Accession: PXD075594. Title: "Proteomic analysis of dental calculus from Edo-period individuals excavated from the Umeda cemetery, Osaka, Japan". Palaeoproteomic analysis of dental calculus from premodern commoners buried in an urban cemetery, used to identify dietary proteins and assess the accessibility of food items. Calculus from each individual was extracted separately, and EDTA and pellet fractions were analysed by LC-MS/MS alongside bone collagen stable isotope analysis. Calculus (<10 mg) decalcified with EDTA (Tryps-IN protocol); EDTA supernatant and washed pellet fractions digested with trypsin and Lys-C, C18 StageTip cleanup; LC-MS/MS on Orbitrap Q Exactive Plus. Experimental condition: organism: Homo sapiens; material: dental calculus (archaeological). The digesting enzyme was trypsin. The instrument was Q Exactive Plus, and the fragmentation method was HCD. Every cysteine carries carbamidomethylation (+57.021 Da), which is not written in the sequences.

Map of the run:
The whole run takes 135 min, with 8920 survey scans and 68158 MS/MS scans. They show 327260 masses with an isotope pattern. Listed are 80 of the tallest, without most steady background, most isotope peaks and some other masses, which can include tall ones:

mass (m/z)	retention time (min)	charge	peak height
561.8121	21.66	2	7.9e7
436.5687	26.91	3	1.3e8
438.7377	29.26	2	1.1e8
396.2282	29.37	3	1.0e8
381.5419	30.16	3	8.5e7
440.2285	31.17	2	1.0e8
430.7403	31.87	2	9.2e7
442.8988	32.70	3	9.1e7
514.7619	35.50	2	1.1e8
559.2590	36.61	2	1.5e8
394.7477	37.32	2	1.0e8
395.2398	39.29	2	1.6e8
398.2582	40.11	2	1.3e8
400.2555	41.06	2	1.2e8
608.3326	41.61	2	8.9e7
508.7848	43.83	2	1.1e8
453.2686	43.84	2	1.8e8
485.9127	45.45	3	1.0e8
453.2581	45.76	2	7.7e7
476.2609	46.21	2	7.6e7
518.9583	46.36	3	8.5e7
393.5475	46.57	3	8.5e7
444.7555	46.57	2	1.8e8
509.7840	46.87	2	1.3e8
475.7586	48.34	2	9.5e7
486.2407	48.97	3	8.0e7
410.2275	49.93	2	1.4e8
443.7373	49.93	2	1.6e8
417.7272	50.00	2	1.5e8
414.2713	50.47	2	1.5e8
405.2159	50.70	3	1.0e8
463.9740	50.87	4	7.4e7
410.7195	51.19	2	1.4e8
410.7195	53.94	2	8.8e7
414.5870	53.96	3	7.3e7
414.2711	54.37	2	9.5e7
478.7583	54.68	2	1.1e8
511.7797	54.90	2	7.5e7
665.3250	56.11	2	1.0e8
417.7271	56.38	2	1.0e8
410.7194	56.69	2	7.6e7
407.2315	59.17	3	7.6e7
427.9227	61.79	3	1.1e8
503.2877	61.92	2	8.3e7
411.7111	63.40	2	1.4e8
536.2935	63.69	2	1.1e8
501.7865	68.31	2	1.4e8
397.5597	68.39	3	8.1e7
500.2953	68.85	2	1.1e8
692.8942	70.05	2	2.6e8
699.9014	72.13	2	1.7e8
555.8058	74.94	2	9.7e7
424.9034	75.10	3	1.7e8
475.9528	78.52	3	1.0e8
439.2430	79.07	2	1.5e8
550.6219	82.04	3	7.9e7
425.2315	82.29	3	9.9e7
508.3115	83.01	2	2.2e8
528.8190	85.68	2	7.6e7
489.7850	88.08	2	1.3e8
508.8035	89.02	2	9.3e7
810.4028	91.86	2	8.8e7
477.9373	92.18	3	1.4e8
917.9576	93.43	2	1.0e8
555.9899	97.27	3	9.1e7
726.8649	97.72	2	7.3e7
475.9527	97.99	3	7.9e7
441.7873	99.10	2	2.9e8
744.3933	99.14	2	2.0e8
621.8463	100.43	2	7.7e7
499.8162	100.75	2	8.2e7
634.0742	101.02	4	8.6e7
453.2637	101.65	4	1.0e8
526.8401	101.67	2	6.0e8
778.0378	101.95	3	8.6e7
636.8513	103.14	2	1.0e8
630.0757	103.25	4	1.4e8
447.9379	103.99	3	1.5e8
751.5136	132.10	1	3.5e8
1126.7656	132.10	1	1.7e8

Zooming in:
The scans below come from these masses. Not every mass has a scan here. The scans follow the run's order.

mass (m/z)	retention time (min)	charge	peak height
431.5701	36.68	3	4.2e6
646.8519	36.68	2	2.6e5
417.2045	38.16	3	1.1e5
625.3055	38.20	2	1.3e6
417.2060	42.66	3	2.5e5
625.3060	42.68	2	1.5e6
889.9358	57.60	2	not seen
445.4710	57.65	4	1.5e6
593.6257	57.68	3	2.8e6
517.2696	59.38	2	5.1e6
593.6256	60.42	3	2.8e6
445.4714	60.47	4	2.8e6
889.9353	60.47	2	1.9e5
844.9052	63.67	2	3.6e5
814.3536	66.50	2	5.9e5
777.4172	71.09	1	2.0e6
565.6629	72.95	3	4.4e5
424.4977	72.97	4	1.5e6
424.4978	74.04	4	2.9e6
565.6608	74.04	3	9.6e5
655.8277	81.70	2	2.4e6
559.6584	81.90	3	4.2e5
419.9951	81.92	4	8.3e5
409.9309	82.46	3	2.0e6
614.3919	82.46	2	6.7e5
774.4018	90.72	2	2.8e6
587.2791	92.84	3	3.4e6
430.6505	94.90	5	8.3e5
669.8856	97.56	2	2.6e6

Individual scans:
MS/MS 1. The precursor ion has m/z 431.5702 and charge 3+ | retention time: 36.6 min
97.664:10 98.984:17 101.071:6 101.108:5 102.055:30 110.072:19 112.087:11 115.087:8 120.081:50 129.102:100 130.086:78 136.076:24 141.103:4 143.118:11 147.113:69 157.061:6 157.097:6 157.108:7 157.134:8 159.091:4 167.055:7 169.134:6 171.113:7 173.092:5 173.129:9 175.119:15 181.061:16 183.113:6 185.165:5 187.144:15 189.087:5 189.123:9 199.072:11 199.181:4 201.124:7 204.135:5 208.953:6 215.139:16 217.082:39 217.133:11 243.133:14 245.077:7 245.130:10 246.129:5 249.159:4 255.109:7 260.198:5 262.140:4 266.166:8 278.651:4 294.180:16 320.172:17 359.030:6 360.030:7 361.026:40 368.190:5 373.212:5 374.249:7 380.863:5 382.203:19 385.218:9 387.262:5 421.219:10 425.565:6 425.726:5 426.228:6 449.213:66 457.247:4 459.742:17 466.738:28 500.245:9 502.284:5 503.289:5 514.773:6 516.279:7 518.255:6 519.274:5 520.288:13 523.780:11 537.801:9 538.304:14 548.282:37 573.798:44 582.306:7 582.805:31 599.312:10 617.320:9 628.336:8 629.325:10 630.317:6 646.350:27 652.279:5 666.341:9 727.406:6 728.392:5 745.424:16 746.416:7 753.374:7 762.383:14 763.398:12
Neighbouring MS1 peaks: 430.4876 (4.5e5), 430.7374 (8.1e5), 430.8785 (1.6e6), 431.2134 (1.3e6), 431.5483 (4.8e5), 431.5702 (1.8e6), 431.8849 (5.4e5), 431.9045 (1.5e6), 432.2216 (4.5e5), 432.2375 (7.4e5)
What it could be:
* RYEVVDRLDK, probability 0.99
Peak identities: [(101.108, "immonium K"), (102.055, "immonium E"), (112.087, "immonium R-NH3"), (129.102, "y1-H2O"), (130.086, "y1-NH3"), (136.076, "immonium Y"), (147.113, "y1"), (262.140, "y2"), (266.166, "y4^2+"), (320.172, "b2"), (373.212, "y6^2+"), (385.218, "internal DRL"), (421.219, "a3"), (425.565, "p-H2O^3+"), (449.213, "b3"), (459.742, "b7^2+"), (500.245, "internal DRLD"), (516.279, "b8^2+"), (520.288, "a4"), (548.282, "b4"), (573.798, "b9^2+"), (628.336, "y5-H2O"), (629.325, "y5-NH3"), (630.317, "b5-NH3"), (646.350, "y5"), (727.406, "y6-H2O"), (728.392, "y6-NH3"), (745.424, "y6"), (762.383, "b6")]

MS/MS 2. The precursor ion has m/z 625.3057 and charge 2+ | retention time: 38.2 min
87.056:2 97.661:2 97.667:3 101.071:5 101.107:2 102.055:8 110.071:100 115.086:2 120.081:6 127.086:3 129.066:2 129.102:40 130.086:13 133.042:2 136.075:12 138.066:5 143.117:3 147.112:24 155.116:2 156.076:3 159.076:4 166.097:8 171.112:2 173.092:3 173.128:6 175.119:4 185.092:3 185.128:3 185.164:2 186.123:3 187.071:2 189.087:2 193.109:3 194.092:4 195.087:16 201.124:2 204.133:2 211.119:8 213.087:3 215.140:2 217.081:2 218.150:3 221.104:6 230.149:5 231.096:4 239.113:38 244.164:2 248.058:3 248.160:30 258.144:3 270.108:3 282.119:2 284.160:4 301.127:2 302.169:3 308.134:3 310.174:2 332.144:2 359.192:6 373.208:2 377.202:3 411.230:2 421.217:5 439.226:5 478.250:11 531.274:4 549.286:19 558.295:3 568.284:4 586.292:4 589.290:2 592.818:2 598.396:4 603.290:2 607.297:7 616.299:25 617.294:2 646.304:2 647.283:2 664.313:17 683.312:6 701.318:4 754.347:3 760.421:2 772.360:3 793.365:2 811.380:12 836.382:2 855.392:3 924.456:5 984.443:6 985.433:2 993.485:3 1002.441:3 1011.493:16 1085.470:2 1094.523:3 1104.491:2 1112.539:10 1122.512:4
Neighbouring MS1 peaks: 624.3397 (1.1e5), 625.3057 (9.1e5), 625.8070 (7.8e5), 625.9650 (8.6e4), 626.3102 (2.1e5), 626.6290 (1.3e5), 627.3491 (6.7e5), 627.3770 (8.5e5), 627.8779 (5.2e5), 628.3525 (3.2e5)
What it could be:
* HTSIFDATETK, probability 0.99
Peak identities: [(101.107, "immonium K"), (102.055, "immonium E"), (110.071, "immonium H"), (120.081, "immonium F"), (129.102, "y1-H2O"), (130.086, "y1-NH3"), (147.112, "y1"), (159.076, "internal DA-CO"), (173.092, "internal AT"), (173.128, "internal SI-CO"), (187.071, "internal DA"), (189.087, "internal TS"), (201.124, "internal SI"), (211.119, "a2"), (213.087, "internal TE-H2O"), (221.104, "b2-H2O"), (230.149, "y2-H2O"), (231.096, "internal TE"), (239.113, "b2"), (248.160, "y2"), (284.160, "internal TSI-H2O"), (302.169, "internal TSI"), (308.134, "b3-H2O"), (332.144, "internal TET"), (359.192, "y3-H2O"), (377.202, "y3"), (411.230, "a4"), (421.217, "b4-H2O"), (439.226, "b4"), (478.250, "y4"), (531.274, "y5-H2O"), (549.286, "y5"), (568.284, "b5-H2O"), (586.292, "b5"), (616.299, "p-H2O^2+"), (646.304, "y6-H2O"), (647.283, "y6-NH3"), (664.313, "y6"), (683.312, "b6-H2O"), (701.318, "b6"), (754.347, "b7-H2O"), (772.360, "b7"), (793.365, "y7-H2O"), (811.380, "y7"), (855.392, "b8-H2O"), (924.456, "y8"), (984.443, "b9-H2O"), (993.485, "y9-H2O"), (1002.441, "b9"), (1011.493, "y9"), (1094.523, "y10-H2O"), (1112.539, "y10")]

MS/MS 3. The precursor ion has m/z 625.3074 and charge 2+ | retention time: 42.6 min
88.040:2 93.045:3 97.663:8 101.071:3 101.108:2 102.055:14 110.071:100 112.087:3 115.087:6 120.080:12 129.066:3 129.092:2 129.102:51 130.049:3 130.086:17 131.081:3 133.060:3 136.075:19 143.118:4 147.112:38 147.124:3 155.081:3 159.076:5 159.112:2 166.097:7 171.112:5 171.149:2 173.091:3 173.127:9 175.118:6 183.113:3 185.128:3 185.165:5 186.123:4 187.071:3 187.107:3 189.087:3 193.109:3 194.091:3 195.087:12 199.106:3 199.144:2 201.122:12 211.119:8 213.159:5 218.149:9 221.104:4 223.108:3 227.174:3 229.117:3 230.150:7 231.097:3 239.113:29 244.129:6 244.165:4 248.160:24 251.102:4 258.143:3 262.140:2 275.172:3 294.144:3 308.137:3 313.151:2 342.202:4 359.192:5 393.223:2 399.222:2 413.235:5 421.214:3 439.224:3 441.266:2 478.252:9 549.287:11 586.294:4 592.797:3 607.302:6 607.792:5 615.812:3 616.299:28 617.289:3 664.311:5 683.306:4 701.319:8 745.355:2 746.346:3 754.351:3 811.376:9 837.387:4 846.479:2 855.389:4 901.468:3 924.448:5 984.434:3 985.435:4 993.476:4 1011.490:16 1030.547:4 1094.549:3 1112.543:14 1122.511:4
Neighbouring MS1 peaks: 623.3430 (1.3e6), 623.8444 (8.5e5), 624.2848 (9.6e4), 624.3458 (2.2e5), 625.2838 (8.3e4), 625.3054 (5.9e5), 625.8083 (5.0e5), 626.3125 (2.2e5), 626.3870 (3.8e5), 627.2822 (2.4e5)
Same precursor as scan 2, but 4 min later. The peaks in common include scan 2's y1, y2, y4, y5, y6, y7, y9 and y10.
What it could be:
* HTSIFDATETK, probability 0.99
Peak identities: [(88.040, "immonium D"), (101.108, "immonium K"), (102.055, "immonium E"), (110.071, "immonium H"), (120.080, "immonium F"), (129.102, "y1-H2O"), (130.086, "y1-NH3"), (147.112, "y1"), (155.081, "internal AT-H2O"), (159.076, "internal DA-CO"), (173.091, "internal AT"), (173.127, "internal SI-CO"), (183.113, "internal SI-H2O"), (187.071, "internal DA"), (189.087, "internal TS"), (201.122, "internal SI"), (211.119, "a2"), (221.104, "b2-H2O"), (230.150, "y2-H2O"), (231.097, "internal TE"), (239.113, "b2"), (248.160, "y2"), (308.137, "b3-H2O"), (359.192, "y3-H2O"), (421.214, "b4-H2O"), (439.224, "b4"), (478.252, "y4"), (549.287, "y5"), (586.294, "b5"), (616.299, "p-H2O^2+"), (664.311, "y6"), (683.306, "b6-H2O"), (701.319, "b6"), (754.351, "b7-H2O"), (811.376, "y7"), (855.389, "b8-H2O"), (984.434, "b9-H2O"), (993.476, "y9-H2O"), (1011.490, "y9"), (1094.549, "y10-H2O"), (1112.543, "y10")]

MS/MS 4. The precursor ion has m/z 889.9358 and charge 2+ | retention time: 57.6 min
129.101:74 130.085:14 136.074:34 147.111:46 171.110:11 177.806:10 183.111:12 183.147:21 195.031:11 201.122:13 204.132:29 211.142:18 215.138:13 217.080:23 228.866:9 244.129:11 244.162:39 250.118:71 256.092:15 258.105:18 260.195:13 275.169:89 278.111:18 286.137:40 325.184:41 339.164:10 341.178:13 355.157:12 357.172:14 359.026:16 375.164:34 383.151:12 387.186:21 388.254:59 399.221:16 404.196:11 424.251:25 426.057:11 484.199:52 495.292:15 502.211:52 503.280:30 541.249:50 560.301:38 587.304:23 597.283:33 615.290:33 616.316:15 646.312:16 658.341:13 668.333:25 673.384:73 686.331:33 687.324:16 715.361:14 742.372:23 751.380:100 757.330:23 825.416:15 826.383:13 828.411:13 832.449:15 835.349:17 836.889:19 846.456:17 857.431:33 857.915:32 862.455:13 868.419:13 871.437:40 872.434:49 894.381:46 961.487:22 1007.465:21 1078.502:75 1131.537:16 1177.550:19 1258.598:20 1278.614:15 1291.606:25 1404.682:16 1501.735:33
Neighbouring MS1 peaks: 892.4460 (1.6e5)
What it could be:
* NYPINVALHTDHCPK, probability 0.99
Peak identities: [(129.101, "y1-H2O"), (130.085, "y1-NH3"), (136.074, "immonium Y"), (147.111, "y1"), (244.162, "y2"), (250.118, "a2"), (278.111, "b2"), (325.184, "internal PIN"), (375.164, "b3"), (404.196, "y3"), (424.251, "internal PINV"), (495.292, "internal PINVA"), (541.249, "y4"), (646.312, "y11^2+"), (742.372, "y13-H2O^2+"), (751.380, "y13^2+"), (757.330, "y6"), (894.381, "y7"), (1007.465, "y8"), (1078.502, "y9"), (1177.550, "y10"), (1291.606, "y11"), (1404.682, "y12"), (1501.735, "y13")]

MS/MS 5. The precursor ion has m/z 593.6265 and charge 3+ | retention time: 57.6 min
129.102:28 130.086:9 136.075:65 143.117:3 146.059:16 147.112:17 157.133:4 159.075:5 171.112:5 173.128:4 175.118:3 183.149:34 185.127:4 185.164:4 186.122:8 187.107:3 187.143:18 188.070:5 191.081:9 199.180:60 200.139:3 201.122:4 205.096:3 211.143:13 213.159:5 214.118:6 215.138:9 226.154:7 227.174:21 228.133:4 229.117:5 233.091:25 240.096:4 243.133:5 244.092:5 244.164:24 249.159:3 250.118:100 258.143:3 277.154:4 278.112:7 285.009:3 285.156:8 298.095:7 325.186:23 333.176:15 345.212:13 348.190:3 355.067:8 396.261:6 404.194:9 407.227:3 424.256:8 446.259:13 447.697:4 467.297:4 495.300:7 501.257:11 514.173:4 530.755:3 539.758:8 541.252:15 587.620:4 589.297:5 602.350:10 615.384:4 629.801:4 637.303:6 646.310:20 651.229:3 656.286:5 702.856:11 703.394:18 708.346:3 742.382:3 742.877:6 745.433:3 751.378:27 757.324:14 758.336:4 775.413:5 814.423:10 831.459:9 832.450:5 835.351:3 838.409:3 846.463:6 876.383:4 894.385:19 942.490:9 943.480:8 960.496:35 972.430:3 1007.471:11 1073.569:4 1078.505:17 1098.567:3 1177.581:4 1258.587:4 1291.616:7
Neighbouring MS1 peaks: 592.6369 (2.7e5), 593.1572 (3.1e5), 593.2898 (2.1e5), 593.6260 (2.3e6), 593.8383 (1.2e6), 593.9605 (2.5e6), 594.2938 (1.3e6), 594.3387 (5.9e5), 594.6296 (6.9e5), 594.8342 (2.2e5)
The same neutral mass as scan 4, at another charge and at about the same time. The peaks in common include scan 4's y4, y6, y7, y8, y9, y11, y11^2+ and y13^2+.
What it could be:
* NYPINVALHTDHCPK, probability 0.99
Peak identities: [(129.102, "y1-H2O"), (130.086, "y1-NH3"), (136.075, "immonium Y"), (147.112, "y1"), (226.154, "y2-H2O"), (244.164, "y2"), (250.118, "a2"), (278.112, "b2"), (285.156, "internal NVA"), (325.186, "internal PIN"), (404.194, "y3"), (424.256, "internal PINV"), (447.697, "y7^2+"), (501.257, "y13^3+"), (514.173, "internal TDHC"), (530.755, "y9-H2O^2+"), (539.758, "y9^2+"), (541.252, "y4"), (587.620, "p-H2O^3+"), (589.297, "y10^2+"), (637.303, "y11-H2O^2+"), (646.310, "y11^2+"), (656.286, "y5"), (702.856, "y12^2+"), (742.382, "y13-H2O^2+"), (742.877, "y13-H2O^2+ iso1"), (751.378, "y13^2+"), (757.324, "y6"), (876.383, "y7-H2O"), (894.385, "y7"), (1007.471, "y8"), (1078.505, "y9"), (1177.581, "y10"), (1291.616, "y11")]

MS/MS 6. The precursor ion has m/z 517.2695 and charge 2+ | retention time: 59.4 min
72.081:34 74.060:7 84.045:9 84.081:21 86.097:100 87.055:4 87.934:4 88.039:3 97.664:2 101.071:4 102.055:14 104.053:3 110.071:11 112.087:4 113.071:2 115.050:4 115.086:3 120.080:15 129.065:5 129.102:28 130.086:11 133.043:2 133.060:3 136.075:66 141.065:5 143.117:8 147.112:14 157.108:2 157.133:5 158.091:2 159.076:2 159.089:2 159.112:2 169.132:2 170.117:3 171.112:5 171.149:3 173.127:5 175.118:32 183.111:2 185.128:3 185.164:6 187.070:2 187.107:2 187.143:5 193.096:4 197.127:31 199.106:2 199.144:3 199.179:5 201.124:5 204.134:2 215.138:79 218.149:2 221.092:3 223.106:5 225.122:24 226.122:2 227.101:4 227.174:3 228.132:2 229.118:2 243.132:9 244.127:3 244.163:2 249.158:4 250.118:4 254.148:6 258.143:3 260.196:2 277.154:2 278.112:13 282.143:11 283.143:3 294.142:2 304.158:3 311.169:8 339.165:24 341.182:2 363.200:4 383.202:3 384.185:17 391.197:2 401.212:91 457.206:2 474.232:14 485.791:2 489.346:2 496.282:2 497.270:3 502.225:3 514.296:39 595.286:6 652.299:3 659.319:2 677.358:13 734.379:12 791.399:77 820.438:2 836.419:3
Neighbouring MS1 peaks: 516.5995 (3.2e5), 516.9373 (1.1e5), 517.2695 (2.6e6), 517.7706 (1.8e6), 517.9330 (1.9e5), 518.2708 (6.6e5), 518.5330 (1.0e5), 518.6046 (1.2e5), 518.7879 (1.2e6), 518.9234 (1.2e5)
What it could be:
* ELGGYLPER, probability 0.99
Peak identities: [(84.045, "immonium E-H2O"), (86.097, "immonium L/I"), (87.055, "internal GG-CO"), (102.055, "a1"), (112.087, "immonium R-NH3"), (115.050, "internal GG"), (136.075, "immonium Y"), (143.117, "internal LG-CO"), (157.108, "y1-H2O"), (158.091, "y1-NH3"), (171.112, "internal LG"), (175.118, "y1"), (193.096, "internal GY-CO"), (199.106, "internal PE-CO"), (215.138, "a2"), (221.092, "internal GY"), (225.122, "b2-H2O"), (227.101, "internal PE"), (228.132, "internal LGG"), (243.132, "b2"), (249.158, "internal YL-CO"), (277.154, "internal YL"), (278.112, "internal GGY"), (282.143, "b3-H2O"), (304.158, "y2"), (339.165, "b4-H2O"), (383.202, "y3-H2O"), (384.185, "y3-NH3"), (391.197, "internal LGGY"), (401.212, "y3"), (496.282, "y4-H2O"), (497.270, "y4-NH3"), (502.225, "b5-H2O"), (514.296, "y4"), (677.358, "y5"), (734.379, "y6"), (791.399, "y7")]

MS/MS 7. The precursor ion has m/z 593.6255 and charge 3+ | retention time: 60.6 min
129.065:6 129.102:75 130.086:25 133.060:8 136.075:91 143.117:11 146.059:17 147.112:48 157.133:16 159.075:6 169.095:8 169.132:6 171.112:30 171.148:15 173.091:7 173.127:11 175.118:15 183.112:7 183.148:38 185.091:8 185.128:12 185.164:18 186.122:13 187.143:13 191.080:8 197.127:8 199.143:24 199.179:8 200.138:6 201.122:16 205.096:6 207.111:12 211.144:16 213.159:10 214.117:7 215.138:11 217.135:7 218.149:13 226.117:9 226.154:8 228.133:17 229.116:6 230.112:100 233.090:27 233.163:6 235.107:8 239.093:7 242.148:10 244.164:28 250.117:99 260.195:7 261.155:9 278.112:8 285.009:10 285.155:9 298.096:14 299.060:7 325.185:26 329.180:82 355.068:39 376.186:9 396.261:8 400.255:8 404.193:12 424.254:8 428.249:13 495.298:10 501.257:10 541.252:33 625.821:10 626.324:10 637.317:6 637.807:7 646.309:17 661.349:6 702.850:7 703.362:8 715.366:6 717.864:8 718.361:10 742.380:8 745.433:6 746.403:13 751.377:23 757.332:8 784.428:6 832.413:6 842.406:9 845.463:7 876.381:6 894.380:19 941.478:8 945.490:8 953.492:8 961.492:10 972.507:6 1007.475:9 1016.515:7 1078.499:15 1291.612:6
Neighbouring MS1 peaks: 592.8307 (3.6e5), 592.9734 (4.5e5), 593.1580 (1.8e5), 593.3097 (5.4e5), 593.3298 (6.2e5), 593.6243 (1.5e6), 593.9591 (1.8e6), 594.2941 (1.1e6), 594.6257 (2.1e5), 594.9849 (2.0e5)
Same neutral mass as scan 4, in a different charge state, but 3 min later. The peaks in common include that scan's y4, y6, y7, y8, y9, y11, y11^2+ and y13^2+.
What it could be:
* NYPINVALHTDHCPK, probability 0.99
Peak identities: [(129.102, "y1-H2O"), (130.086, "y1-NH3"), (136.075, "immonium Y"), (147.112, "y1"), (226.154, "y2-H2O"), (244.164, "y2"), (250.117, "a2"), (278.112, "b2"), (285.155, "internal NVA"), (325.185, "internal PIN"), (404.193, "y3"), (424.254, "internal PINV"), (501.257, "y13^3+"), (541.252, "y4"), (646.309, "y11^2+"), (702.850, "y12^2+"), (742.380, "y13-H2O^2+"), (751.377, "y13^2+"), (757.332, "y6"), (876.381, "y7-H2O"), (894.380, "y7"), (1007.475, "y8"), (1078.499, "y9"), (1291.612, "y11")]

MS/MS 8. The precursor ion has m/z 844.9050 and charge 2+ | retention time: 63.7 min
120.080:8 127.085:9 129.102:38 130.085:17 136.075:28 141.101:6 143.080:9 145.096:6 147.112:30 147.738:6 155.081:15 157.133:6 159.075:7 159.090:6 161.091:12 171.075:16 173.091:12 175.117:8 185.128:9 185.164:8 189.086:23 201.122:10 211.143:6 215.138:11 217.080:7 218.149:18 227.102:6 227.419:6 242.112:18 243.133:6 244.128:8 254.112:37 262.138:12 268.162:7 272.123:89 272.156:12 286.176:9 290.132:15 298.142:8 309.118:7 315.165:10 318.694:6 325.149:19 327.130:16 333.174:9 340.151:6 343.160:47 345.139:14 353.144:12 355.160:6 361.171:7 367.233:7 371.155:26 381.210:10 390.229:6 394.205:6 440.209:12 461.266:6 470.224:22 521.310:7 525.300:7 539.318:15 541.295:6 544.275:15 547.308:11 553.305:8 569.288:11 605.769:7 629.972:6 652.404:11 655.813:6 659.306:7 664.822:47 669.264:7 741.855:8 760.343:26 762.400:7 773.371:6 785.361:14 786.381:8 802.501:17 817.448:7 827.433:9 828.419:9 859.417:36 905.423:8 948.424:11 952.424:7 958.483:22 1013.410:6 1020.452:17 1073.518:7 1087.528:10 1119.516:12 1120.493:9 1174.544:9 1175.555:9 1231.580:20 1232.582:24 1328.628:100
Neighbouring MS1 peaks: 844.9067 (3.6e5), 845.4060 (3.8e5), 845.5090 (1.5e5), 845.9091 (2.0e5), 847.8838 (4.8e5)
What it could be:
* TSTAPGSQ(deam)VVTDYYAK, probability 0.99
Peak identities: [(127.085, "internal PG-CO"), (129.102, "y1-H2O"), (130.085, "y1-NH3"), (136.075, "immonium Y"), (145.096, "internal TA-CO"), (147.112, "y1"), (155.081, "internal PG"), (161.091, "a2"), (171.075, "b2-H2O"), (173.091, "internal TA"), (189.086, "b2"), (201.122, "y2-NH3"), (217.080, "internal SQ(deam)"), (218.149, "y2"), (242.112, "internal PGS"), (262.138, "a3"), (272.123, "b3-H2O"), (290.132, "b3"), (327.130, "internal YY"), (333.174, "a4"), (343.160, "b4-H2O"), (361.171, "b4"), (371.155, "internal PGSQ(deam)"), (381.210, "y3"), (440.209, "b5-H2O"), (470.224, "internal PGSQ(deam)V"), (544.275, "y4"), (569.288, "internal PGSQ(deam)VV"), (655.813, "y12-H2O^2+"), (659.306, "y5"), (664.822, "y12^2+"), (741.855, "y14-H2O^2+"), (760.343, "y6"), (785.361, "y15-H2O^2+"), (859.417, "y7"), (958.483, "y8"), (1087.528, "y9"), (1174.544, "y10"), (1175.555, "y10 iso1"), (1231.580, "y11"), (1232.582, "y11 iso1"), (1328.628, "y12")]

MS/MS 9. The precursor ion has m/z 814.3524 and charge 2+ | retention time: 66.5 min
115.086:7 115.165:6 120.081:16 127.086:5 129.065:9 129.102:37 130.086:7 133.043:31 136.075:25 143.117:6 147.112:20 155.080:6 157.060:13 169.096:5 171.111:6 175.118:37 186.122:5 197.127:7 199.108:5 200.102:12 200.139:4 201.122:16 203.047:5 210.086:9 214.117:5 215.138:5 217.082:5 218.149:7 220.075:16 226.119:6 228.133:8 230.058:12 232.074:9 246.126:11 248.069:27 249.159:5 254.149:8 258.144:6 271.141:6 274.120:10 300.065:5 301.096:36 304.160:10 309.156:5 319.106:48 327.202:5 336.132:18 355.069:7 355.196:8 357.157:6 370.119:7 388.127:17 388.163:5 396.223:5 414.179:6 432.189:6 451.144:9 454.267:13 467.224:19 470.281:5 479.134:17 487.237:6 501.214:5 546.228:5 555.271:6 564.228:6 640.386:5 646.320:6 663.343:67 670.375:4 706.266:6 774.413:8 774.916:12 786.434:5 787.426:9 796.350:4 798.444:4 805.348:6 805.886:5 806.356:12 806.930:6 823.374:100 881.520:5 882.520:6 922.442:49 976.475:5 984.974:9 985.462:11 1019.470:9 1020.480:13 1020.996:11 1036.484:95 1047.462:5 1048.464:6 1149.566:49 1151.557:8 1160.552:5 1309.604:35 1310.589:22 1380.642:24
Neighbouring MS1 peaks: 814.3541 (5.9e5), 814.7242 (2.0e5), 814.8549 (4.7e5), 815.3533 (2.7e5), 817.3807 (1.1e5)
What it could be:
* CSACLNVCPVYER, probability 0.99
Peak identities: [(133.043, "a1"), (136.075, "immonium Y"), (175.118, "y1"), (186.122, "internal NV-CO"), (197.127, "internal PV"), (200.139, "internal LN-CO"), (214.117, "internal NV"), (220.075, "a2"), (228.133, "internal LN"), (230.058, "b2-H2O"), (232.074, "internal AC"), (246.126, "internal CL-CO"), (248.069, "b2"), (274.120, "internal CL"), (301.096, "b3-H2O"), (304.160, "y2"), (319.106, "b3"), (327.202, "internal LNV"), (357.157, "internal VCP"), (388.163, "internal CLN"), (432.189, "internal SACL"), (451.144, "a4"), (467.224, "y3"), (479.134, "b4"), (646.320, "y5-NH3"), (663.343, "y5"), (706.266, "b6"), (823.374, "y6"), (922.442, "y7"), (1036.484, "y8"), (1149.566, "y9"), (1309.604, "y10"), (1380.642, "y11")]

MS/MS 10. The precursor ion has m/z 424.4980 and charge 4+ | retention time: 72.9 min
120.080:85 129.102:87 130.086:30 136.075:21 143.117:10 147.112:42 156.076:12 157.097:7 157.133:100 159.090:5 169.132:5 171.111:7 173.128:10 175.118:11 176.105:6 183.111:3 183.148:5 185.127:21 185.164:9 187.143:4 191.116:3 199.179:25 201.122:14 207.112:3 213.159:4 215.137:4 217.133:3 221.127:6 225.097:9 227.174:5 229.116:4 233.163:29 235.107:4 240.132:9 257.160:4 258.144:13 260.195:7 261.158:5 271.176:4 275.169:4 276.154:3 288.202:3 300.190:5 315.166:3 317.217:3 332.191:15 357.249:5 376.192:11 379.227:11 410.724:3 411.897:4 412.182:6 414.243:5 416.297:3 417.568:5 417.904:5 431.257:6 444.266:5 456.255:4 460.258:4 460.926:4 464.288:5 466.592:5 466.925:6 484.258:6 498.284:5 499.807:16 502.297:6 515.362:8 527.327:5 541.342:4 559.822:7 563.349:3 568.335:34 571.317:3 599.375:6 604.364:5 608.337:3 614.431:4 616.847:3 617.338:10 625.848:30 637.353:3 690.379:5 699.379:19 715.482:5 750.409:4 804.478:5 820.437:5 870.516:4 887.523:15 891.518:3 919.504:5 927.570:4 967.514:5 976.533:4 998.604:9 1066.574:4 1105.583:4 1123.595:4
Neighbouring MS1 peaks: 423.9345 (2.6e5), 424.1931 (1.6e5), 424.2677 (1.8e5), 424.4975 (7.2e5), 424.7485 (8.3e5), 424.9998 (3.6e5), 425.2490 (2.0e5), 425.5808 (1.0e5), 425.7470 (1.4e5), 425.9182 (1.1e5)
What it could be:
* AIIFDHAGRIVAVGQK, probability 0.99
Peak identities: [(120.080, "immonium F"), (129.102, "y1-H2O"), (130.086, "y1-NH3"), (143.117, "internal VA-CO"), (147.112, "y1"), (157.097, "internal VG"), (157.133, "a2"), (171.111, "internal VA"), (185.127, "b2"), (185.164, "internal IV-CO"), (199.179, "internal II-CO"), (213.159, "internal IV"), (227.174, "internal II"), (233.163, "internal IF-CO"), (257.160, "y2-H2O"), (258.144, "y2-NH3"), (261.158, "internal IF"), (275.169, "y2"), (315.166, "y3-NH3"), (332.191, "y3"), (379.227, "y11^3+"), (417.568, "y12^3+"), (417.904, "y12^3+ iso1"), (431.257, "y4"), (464.288, "y9^2+"), (466.592, "y13^3+"), (466.925, "y13^3+ iso1"), (499.807, "y10^2+"), (502.297, "y5"), (559.822, "y11-NH3^2+"), (568.335, "y11^2+"), (616.847, "y12-H2O^2+"), (617.338, "y12-NH3^2+"), (625.848, "y12^2+"), (690.379, "y13-H2O^2+"), (699.379, "y13^2+"), (927.570, "y9"), (998.604, "y10")]

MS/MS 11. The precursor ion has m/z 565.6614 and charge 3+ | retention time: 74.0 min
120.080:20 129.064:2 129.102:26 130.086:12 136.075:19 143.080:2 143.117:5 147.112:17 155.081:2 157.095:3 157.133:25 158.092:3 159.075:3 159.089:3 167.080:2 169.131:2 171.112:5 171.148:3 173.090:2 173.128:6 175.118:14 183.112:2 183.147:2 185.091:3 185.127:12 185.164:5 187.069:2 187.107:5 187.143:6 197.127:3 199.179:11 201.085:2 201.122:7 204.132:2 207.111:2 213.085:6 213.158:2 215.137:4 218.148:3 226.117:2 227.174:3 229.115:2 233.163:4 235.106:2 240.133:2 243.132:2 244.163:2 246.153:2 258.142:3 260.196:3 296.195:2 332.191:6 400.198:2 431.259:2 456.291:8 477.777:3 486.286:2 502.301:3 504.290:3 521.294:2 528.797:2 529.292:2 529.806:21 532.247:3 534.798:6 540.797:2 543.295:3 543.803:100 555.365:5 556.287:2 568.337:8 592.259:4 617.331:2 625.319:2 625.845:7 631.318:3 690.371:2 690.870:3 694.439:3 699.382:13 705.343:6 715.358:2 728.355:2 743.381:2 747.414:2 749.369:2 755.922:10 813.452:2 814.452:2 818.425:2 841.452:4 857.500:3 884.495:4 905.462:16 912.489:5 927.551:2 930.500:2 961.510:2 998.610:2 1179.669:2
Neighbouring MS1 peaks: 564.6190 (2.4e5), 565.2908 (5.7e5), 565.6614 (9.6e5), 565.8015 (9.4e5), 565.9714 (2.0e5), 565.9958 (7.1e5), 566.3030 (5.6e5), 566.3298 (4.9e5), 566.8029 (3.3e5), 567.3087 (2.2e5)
Same neutral mass as scan 10, in a different charge state. Shared peaks include that scan's y1, y3, y4, y5, y10, y11^2+, y12^2+ and y13^2+.
What it could be:
* AIIFDHAGRIVAVGQK, probability 0.99
Peak identities: [(120.080, "immonium F"), (129.102, "y1-H2O"), (130.086, "y1-NH3"), (147.112, "y1"), (157.133, "a2"), (185.127, "b2"), (258.142, "y2-NH3"), (332.191, "y3"), (431.259, "y4"), (502.301, "y5"), (568.337, "y11^2+"), (617.331, "y12-NH3^2+"), (625.845, "y12^2+"), (690.371, "y13-H2O^2+"), (690.870, "y13-NH3^2+"), (699.382, "y13^2+"), (747.414, "y14-NH3^2+"), (755.922, "y14^2+"), (998.610, "y10")]

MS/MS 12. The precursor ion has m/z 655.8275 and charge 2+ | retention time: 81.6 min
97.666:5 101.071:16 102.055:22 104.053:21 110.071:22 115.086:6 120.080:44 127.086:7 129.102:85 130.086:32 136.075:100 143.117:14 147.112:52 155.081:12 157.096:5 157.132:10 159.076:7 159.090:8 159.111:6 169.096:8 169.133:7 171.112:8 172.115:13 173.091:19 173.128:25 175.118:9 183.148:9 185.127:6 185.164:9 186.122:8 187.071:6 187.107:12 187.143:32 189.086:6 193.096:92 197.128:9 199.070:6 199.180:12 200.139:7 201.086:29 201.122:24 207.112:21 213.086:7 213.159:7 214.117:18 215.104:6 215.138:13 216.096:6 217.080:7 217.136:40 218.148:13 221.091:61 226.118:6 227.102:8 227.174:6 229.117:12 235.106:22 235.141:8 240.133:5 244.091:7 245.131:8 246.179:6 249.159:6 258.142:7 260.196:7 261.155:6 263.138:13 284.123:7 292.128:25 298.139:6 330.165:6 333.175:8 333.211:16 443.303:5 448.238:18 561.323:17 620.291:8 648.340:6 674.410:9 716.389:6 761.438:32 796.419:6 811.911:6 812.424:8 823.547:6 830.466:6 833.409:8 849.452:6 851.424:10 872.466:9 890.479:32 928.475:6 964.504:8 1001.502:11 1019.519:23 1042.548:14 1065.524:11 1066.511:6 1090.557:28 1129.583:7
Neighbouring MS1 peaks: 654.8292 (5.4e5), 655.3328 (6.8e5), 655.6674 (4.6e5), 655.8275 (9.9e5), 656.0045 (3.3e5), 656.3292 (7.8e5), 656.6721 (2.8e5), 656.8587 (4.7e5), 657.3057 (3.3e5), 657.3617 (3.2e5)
What it could be:
* GYAEESLLN(deam)SVK, probability 0.99
Peak identities: [(102.055, "immonium E"), (129.102, "y1-H2O"), (130.086, "y1-NH3"), (136.075, "immonium Y"), (147.112, "y1"), (193.096, "a2"), (221.091, "b2"), (246.179, "y2"), (292.128, "b3"), (330.165, "internal ESL"), (333.211, "y3"), (448.238, "y4"), (561.323, "y5"), (674.410, "y6"), (761.438, "y7"), (872.466, "y8-H2O"), (890.479, "y8"), (1001.502, "y9-H2O"), (1019.519, "y9"), (1090.557, "y10")]

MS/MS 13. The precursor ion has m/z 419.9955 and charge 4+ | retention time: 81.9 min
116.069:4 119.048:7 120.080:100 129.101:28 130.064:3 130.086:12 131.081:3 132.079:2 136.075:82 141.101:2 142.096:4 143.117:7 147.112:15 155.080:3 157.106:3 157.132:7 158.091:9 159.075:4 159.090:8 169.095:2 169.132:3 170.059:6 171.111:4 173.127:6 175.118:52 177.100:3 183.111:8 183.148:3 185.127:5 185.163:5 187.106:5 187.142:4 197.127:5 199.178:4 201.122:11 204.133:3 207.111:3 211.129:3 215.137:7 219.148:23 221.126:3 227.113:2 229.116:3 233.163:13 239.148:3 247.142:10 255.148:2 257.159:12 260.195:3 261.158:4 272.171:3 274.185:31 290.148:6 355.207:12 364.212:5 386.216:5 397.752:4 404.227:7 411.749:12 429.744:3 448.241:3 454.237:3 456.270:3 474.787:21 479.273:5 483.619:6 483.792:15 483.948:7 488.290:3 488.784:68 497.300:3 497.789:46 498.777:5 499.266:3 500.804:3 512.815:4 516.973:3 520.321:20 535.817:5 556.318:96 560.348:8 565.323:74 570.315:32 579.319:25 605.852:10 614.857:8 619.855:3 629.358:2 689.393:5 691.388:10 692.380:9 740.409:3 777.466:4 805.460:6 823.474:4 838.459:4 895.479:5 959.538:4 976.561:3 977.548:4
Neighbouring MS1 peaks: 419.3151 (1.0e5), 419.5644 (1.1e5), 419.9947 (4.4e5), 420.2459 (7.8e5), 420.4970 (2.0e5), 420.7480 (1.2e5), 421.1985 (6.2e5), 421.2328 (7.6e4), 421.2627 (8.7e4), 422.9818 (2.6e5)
What it could be:
* EVSRVRIPGYVFVR, probability 0.98
Peak identities: [(120.080, "immonium F"), (136.075, "immonium Y"), (155.080, "internal PG"), (157.106, "y1-H2O"), (158.091, "y1-NH3"), (169.095, "internal VS-H2O"), (175.118, "y1"), (187.106, "internal VS"), (201.122, "a2"), (211.129, "y3^2+"), (219.148, "internal VF-CO"), (229.116, "b2"), (247.142, "internal VF"), (257.159, "y2-NH3"), (274.185, "y2"), (355.207, "b6-H2O^2+"), (364.212, "b6^2+"), (404.227, "y3-NH3"), (411.749, "b7-H2O^2+"), (454.237, "b4-H2O"), (483.619, "y12^3+"), (488.784, "b9-H2O^2+"), (497.789, "b9^2+"), (520.321, "y4"), (570.315, "b10-H2O^2+"), (579.319, "b10^2+"), (619.855, "b11-H2O^2+"), (740.409, "y6"), (823.474, "b7-NH3"), (976.561, "b9-H2O"), (977.548, "b9-NH3")]

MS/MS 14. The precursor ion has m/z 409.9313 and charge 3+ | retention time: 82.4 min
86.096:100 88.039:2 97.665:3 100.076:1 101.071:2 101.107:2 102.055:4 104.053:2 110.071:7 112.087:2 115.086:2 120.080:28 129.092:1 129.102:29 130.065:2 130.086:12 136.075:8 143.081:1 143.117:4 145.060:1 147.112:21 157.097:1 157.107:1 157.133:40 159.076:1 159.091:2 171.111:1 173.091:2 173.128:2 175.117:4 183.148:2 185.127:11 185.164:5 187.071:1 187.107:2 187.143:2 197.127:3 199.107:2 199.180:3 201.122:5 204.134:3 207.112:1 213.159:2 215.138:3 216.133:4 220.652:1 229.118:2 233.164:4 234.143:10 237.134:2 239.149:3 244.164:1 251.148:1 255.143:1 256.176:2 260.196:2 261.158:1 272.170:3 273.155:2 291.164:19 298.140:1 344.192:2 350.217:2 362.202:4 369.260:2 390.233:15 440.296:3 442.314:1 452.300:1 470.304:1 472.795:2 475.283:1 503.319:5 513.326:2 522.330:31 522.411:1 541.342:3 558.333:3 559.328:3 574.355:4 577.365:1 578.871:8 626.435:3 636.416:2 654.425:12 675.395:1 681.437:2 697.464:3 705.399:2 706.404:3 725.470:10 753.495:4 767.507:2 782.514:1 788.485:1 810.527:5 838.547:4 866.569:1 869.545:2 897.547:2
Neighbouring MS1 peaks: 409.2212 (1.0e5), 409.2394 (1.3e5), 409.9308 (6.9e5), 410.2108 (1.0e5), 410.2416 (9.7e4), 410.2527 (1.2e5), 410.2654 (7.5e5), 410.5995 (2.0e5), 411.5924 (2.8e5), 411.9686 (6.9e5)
What it could be:
* ALVRLTALVGSK, probability 0.99
Peak identities: [(86.096, "immonium L/I"), (101.107, "immonium K"), (112.087, "immonium R-NH3"), (129.102, "y1-H2O"), (130.086, "y1-NH3"), (145.060, "internal GS"), (147.112, "y1"), (157.097, "internal VG"), (157.133, "a2"), (173.091, "internal TA"), (185.127, "b2"), (185.164, "internal LV-CO"), (187.107, "y4-NH3^2+"), (187.143, "internal LT-CO"), (197.127, "internal LT-H2O"), (213.159, "internal LV"), (215.138, "internal LT"), (216.133, "y2-H2O"), (220.652, "b4^2+"), (234.143, "y2"), (256.176, "internal VR"), (273.155, "y3-H2O"), (291.164, "y3"), (369.260, "internal LVR"), (390.233, "y4"), (440.296, "b4"), (470.304, "internal VRLT"), (472.795, "y9^2+"), (503.319, "y5"), (513.326, "y10-H2O^2+"), (522.330, "y10^2+"), (541.342, "b11^2+"), (574.355, "y6"), (578.871, "y11^2+"), (626.435, "a6"), (636.416, "b6-H2O"), (654.425, "b6"), (675.395, "y7"), (697.464, "a7"), (725.470, "b7"), (788.485, "y8"), (838.547, "b8")]

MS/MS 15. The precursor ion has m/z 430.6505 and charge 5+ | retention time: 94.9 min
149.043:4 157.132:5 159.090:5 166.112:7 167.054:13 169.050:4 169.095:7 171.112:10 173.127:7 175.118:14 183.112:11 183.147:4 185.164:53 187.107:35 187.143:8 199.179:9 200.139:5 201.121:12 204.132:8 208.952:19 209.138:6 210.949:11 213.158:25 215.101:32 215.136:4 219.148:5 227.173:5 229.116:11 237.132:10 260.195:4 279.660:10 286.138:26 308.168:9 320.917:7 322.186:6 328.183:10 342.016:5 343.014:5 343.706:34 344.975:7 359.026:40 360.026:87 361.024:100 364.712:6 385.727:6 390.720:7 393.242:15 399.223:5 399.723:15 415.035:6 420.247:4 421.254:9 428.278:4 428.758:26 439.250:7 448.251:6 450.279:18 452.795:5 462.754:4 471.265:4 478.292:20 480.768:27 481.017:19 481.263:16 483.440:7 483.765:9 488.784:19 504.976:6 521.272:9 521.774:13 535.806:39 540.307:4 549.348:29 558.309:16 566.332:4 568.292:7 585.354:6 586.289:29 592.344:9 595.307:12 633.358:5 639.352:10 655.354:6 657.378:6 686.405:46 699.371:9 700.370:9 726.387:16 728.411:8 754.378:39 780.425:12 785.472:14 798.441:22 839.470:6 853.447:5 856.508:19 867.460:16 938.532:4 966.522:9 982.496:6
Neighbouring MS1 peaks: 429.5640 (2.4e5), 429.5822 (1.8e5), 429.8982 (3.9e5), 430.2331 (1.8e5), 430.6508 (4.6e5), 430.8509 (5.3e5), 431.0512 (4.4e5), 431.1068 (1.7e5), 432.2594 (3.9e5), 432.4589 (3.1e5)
What it could be:
* VLDAVRGSPAIN(deam)VAVHVFRK, probability 0.99
Peak identities: [(185.164, "a2"), (213.158, "b2"), (286.138, "internal DAV"), (308.168, "internal AVH"), (328.183, "b3"), (343.706, "y5^2+"), (390.720, "b8-H2O^2+"), (393.242, "y6^2+"), (399.223, "b4"), (399.723, "b8^2+"), (420.247, "y7-NH3^2+"), (428.758, "y7^2+"), (439.250, "b9-H2O^2+"), (448.251, "b9^2+"), (450.279, "y3"), (478.292, "y8^2+"), (483.765, "b10^2+"), (535.806, "y9^2+"), (540.307, "b11^2+"), (549.348, "y4"), (592.344, "y10^2+"), (686.405, "y5"), (780.425, "b8-H2O"), (785.472, "y6"), (798.441, "b8"), (856.508, "y7"), (938.532, "a10"), (966.522, "b10")]

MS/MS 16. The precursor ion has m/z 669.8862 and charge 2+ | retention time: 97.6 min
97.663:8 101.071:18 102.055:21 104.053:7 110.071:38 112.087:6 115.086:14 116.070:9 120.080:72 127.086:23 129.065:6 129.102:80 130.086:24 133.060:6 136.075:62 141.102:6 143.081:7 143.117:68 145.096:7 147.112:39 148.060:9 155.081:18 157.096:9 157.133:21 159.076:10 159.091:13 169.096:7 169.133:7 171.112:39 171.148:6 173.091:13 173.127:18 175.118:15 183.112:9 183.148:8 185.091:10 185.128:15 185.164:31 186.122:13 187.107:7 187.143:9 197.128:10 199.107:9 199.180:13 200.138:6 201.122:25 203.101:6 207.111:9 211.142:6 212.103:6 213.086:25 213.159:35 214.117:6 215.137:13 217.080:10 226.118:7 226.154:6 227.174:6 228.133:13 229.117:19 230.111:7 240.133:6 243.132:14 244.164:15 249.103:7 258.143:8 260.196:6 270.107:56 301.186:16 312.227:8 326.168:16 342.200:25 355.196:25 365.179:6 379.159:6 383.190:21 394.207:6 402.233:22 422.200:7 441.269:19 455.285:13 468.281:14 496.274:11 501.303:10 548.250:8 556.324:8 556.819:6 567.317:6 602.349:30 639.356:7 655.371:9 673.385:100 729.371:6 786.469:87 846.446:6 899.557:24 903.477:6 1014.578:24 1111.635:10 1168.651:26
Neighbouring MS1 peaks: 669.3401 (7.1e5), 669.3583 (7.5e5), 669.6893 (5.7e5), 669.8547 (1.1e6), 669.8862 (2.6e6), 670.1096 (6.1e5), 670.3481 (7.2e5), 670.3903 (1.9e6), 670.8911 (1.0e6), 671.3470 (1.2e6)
What it could be:
* AVGPDLLATVTGPK, probability 0.99
Peak identities: [(129.102, "y1-H2O"), (130.086, "y1-NH3"), (143.117, "a2"), (147.112, "y1"), (171.112, "b2"), (200.138, "a3"), (226.154, "y2-H2O"), (228.133, "b3"), (240.133, "internal VTG-H2O"), (244.164, "y2"), (258.143, "internal VTG"), (270.107, "internal GPD"), (301.186, "y3"), (326.168, "internal PDL"), (342.200, "internal DLL"), (355.196, "internal VTGP"), (383.190, "internal GPDL"), (402.233, "y4"), (422.200, "b5-H2O"), (441.269, "y9-H2O^2+"), (501.303, "y5"), (556.324, "y11^2+"), (602.349, "y6"), (655.371, "y7-H2O"), (673.385, "y7"), (786.469, "y8"), (899.557, "y9"), (1014.578, "y10"), (1111.635, "y11"), (1168.651, "y12")]

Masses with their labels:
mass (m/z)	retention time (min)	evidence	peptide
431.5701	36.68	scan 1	RYEVVDRLDK
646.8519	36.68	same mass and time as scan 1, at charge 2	RYEVVDRLDK
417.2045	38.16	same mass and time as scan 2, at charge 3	HTSIFDATETK
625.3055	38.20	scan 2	HTSIFDATETK
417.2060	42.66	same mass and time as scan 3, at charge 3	HTSIFDATETK
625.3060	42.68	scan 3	HTSIFDATETK
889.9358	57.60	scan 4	NYPINVALHTDHCPK
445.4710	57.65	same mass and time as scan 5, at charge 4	NYPINVALHTDHCPK
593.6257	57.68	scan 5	NYPINVALHTDHCPK
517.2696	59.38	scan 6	ELGGYLPER
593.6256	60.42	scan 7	NYPINVALHTDHCPK
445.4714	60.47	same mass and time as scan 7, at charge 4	NYPINVALHTDHCPK
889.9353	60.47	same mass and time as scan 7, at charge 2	NYPINVALHTDHCPK
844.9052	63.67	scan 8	TSTAPGSQ(deam)VVTDYYAK
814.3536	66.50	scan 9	CSACLNVCPVYER
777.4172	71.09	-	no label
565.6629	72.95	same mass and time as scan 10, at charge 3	AIIFDHAGRIVAVGQK
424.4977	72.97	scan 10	AIIFDHAGRIVAVGQK
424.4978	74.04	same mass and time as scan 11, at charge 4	AIIFDHAGRIVAVGQK
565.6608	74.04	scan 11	AIIFDHAGRIVAVGQK
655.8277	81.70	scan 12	GYAEESLLN(deam)SVK
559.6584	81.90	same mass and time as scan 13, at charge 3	EVSRVRIPGYVFVR
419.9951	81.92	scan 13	EVSRVRIPGYVFVR
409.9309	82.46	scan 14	ALVRLTALVGSK
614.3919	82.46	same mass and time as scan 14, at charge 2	ALVRLTALVGSK
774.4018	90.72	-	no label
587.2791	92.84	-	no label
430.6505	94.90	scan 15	VLDAVRGSPAIN(deam)VAVHVFRK
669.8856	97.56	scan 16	AVGPDLLATVTGPK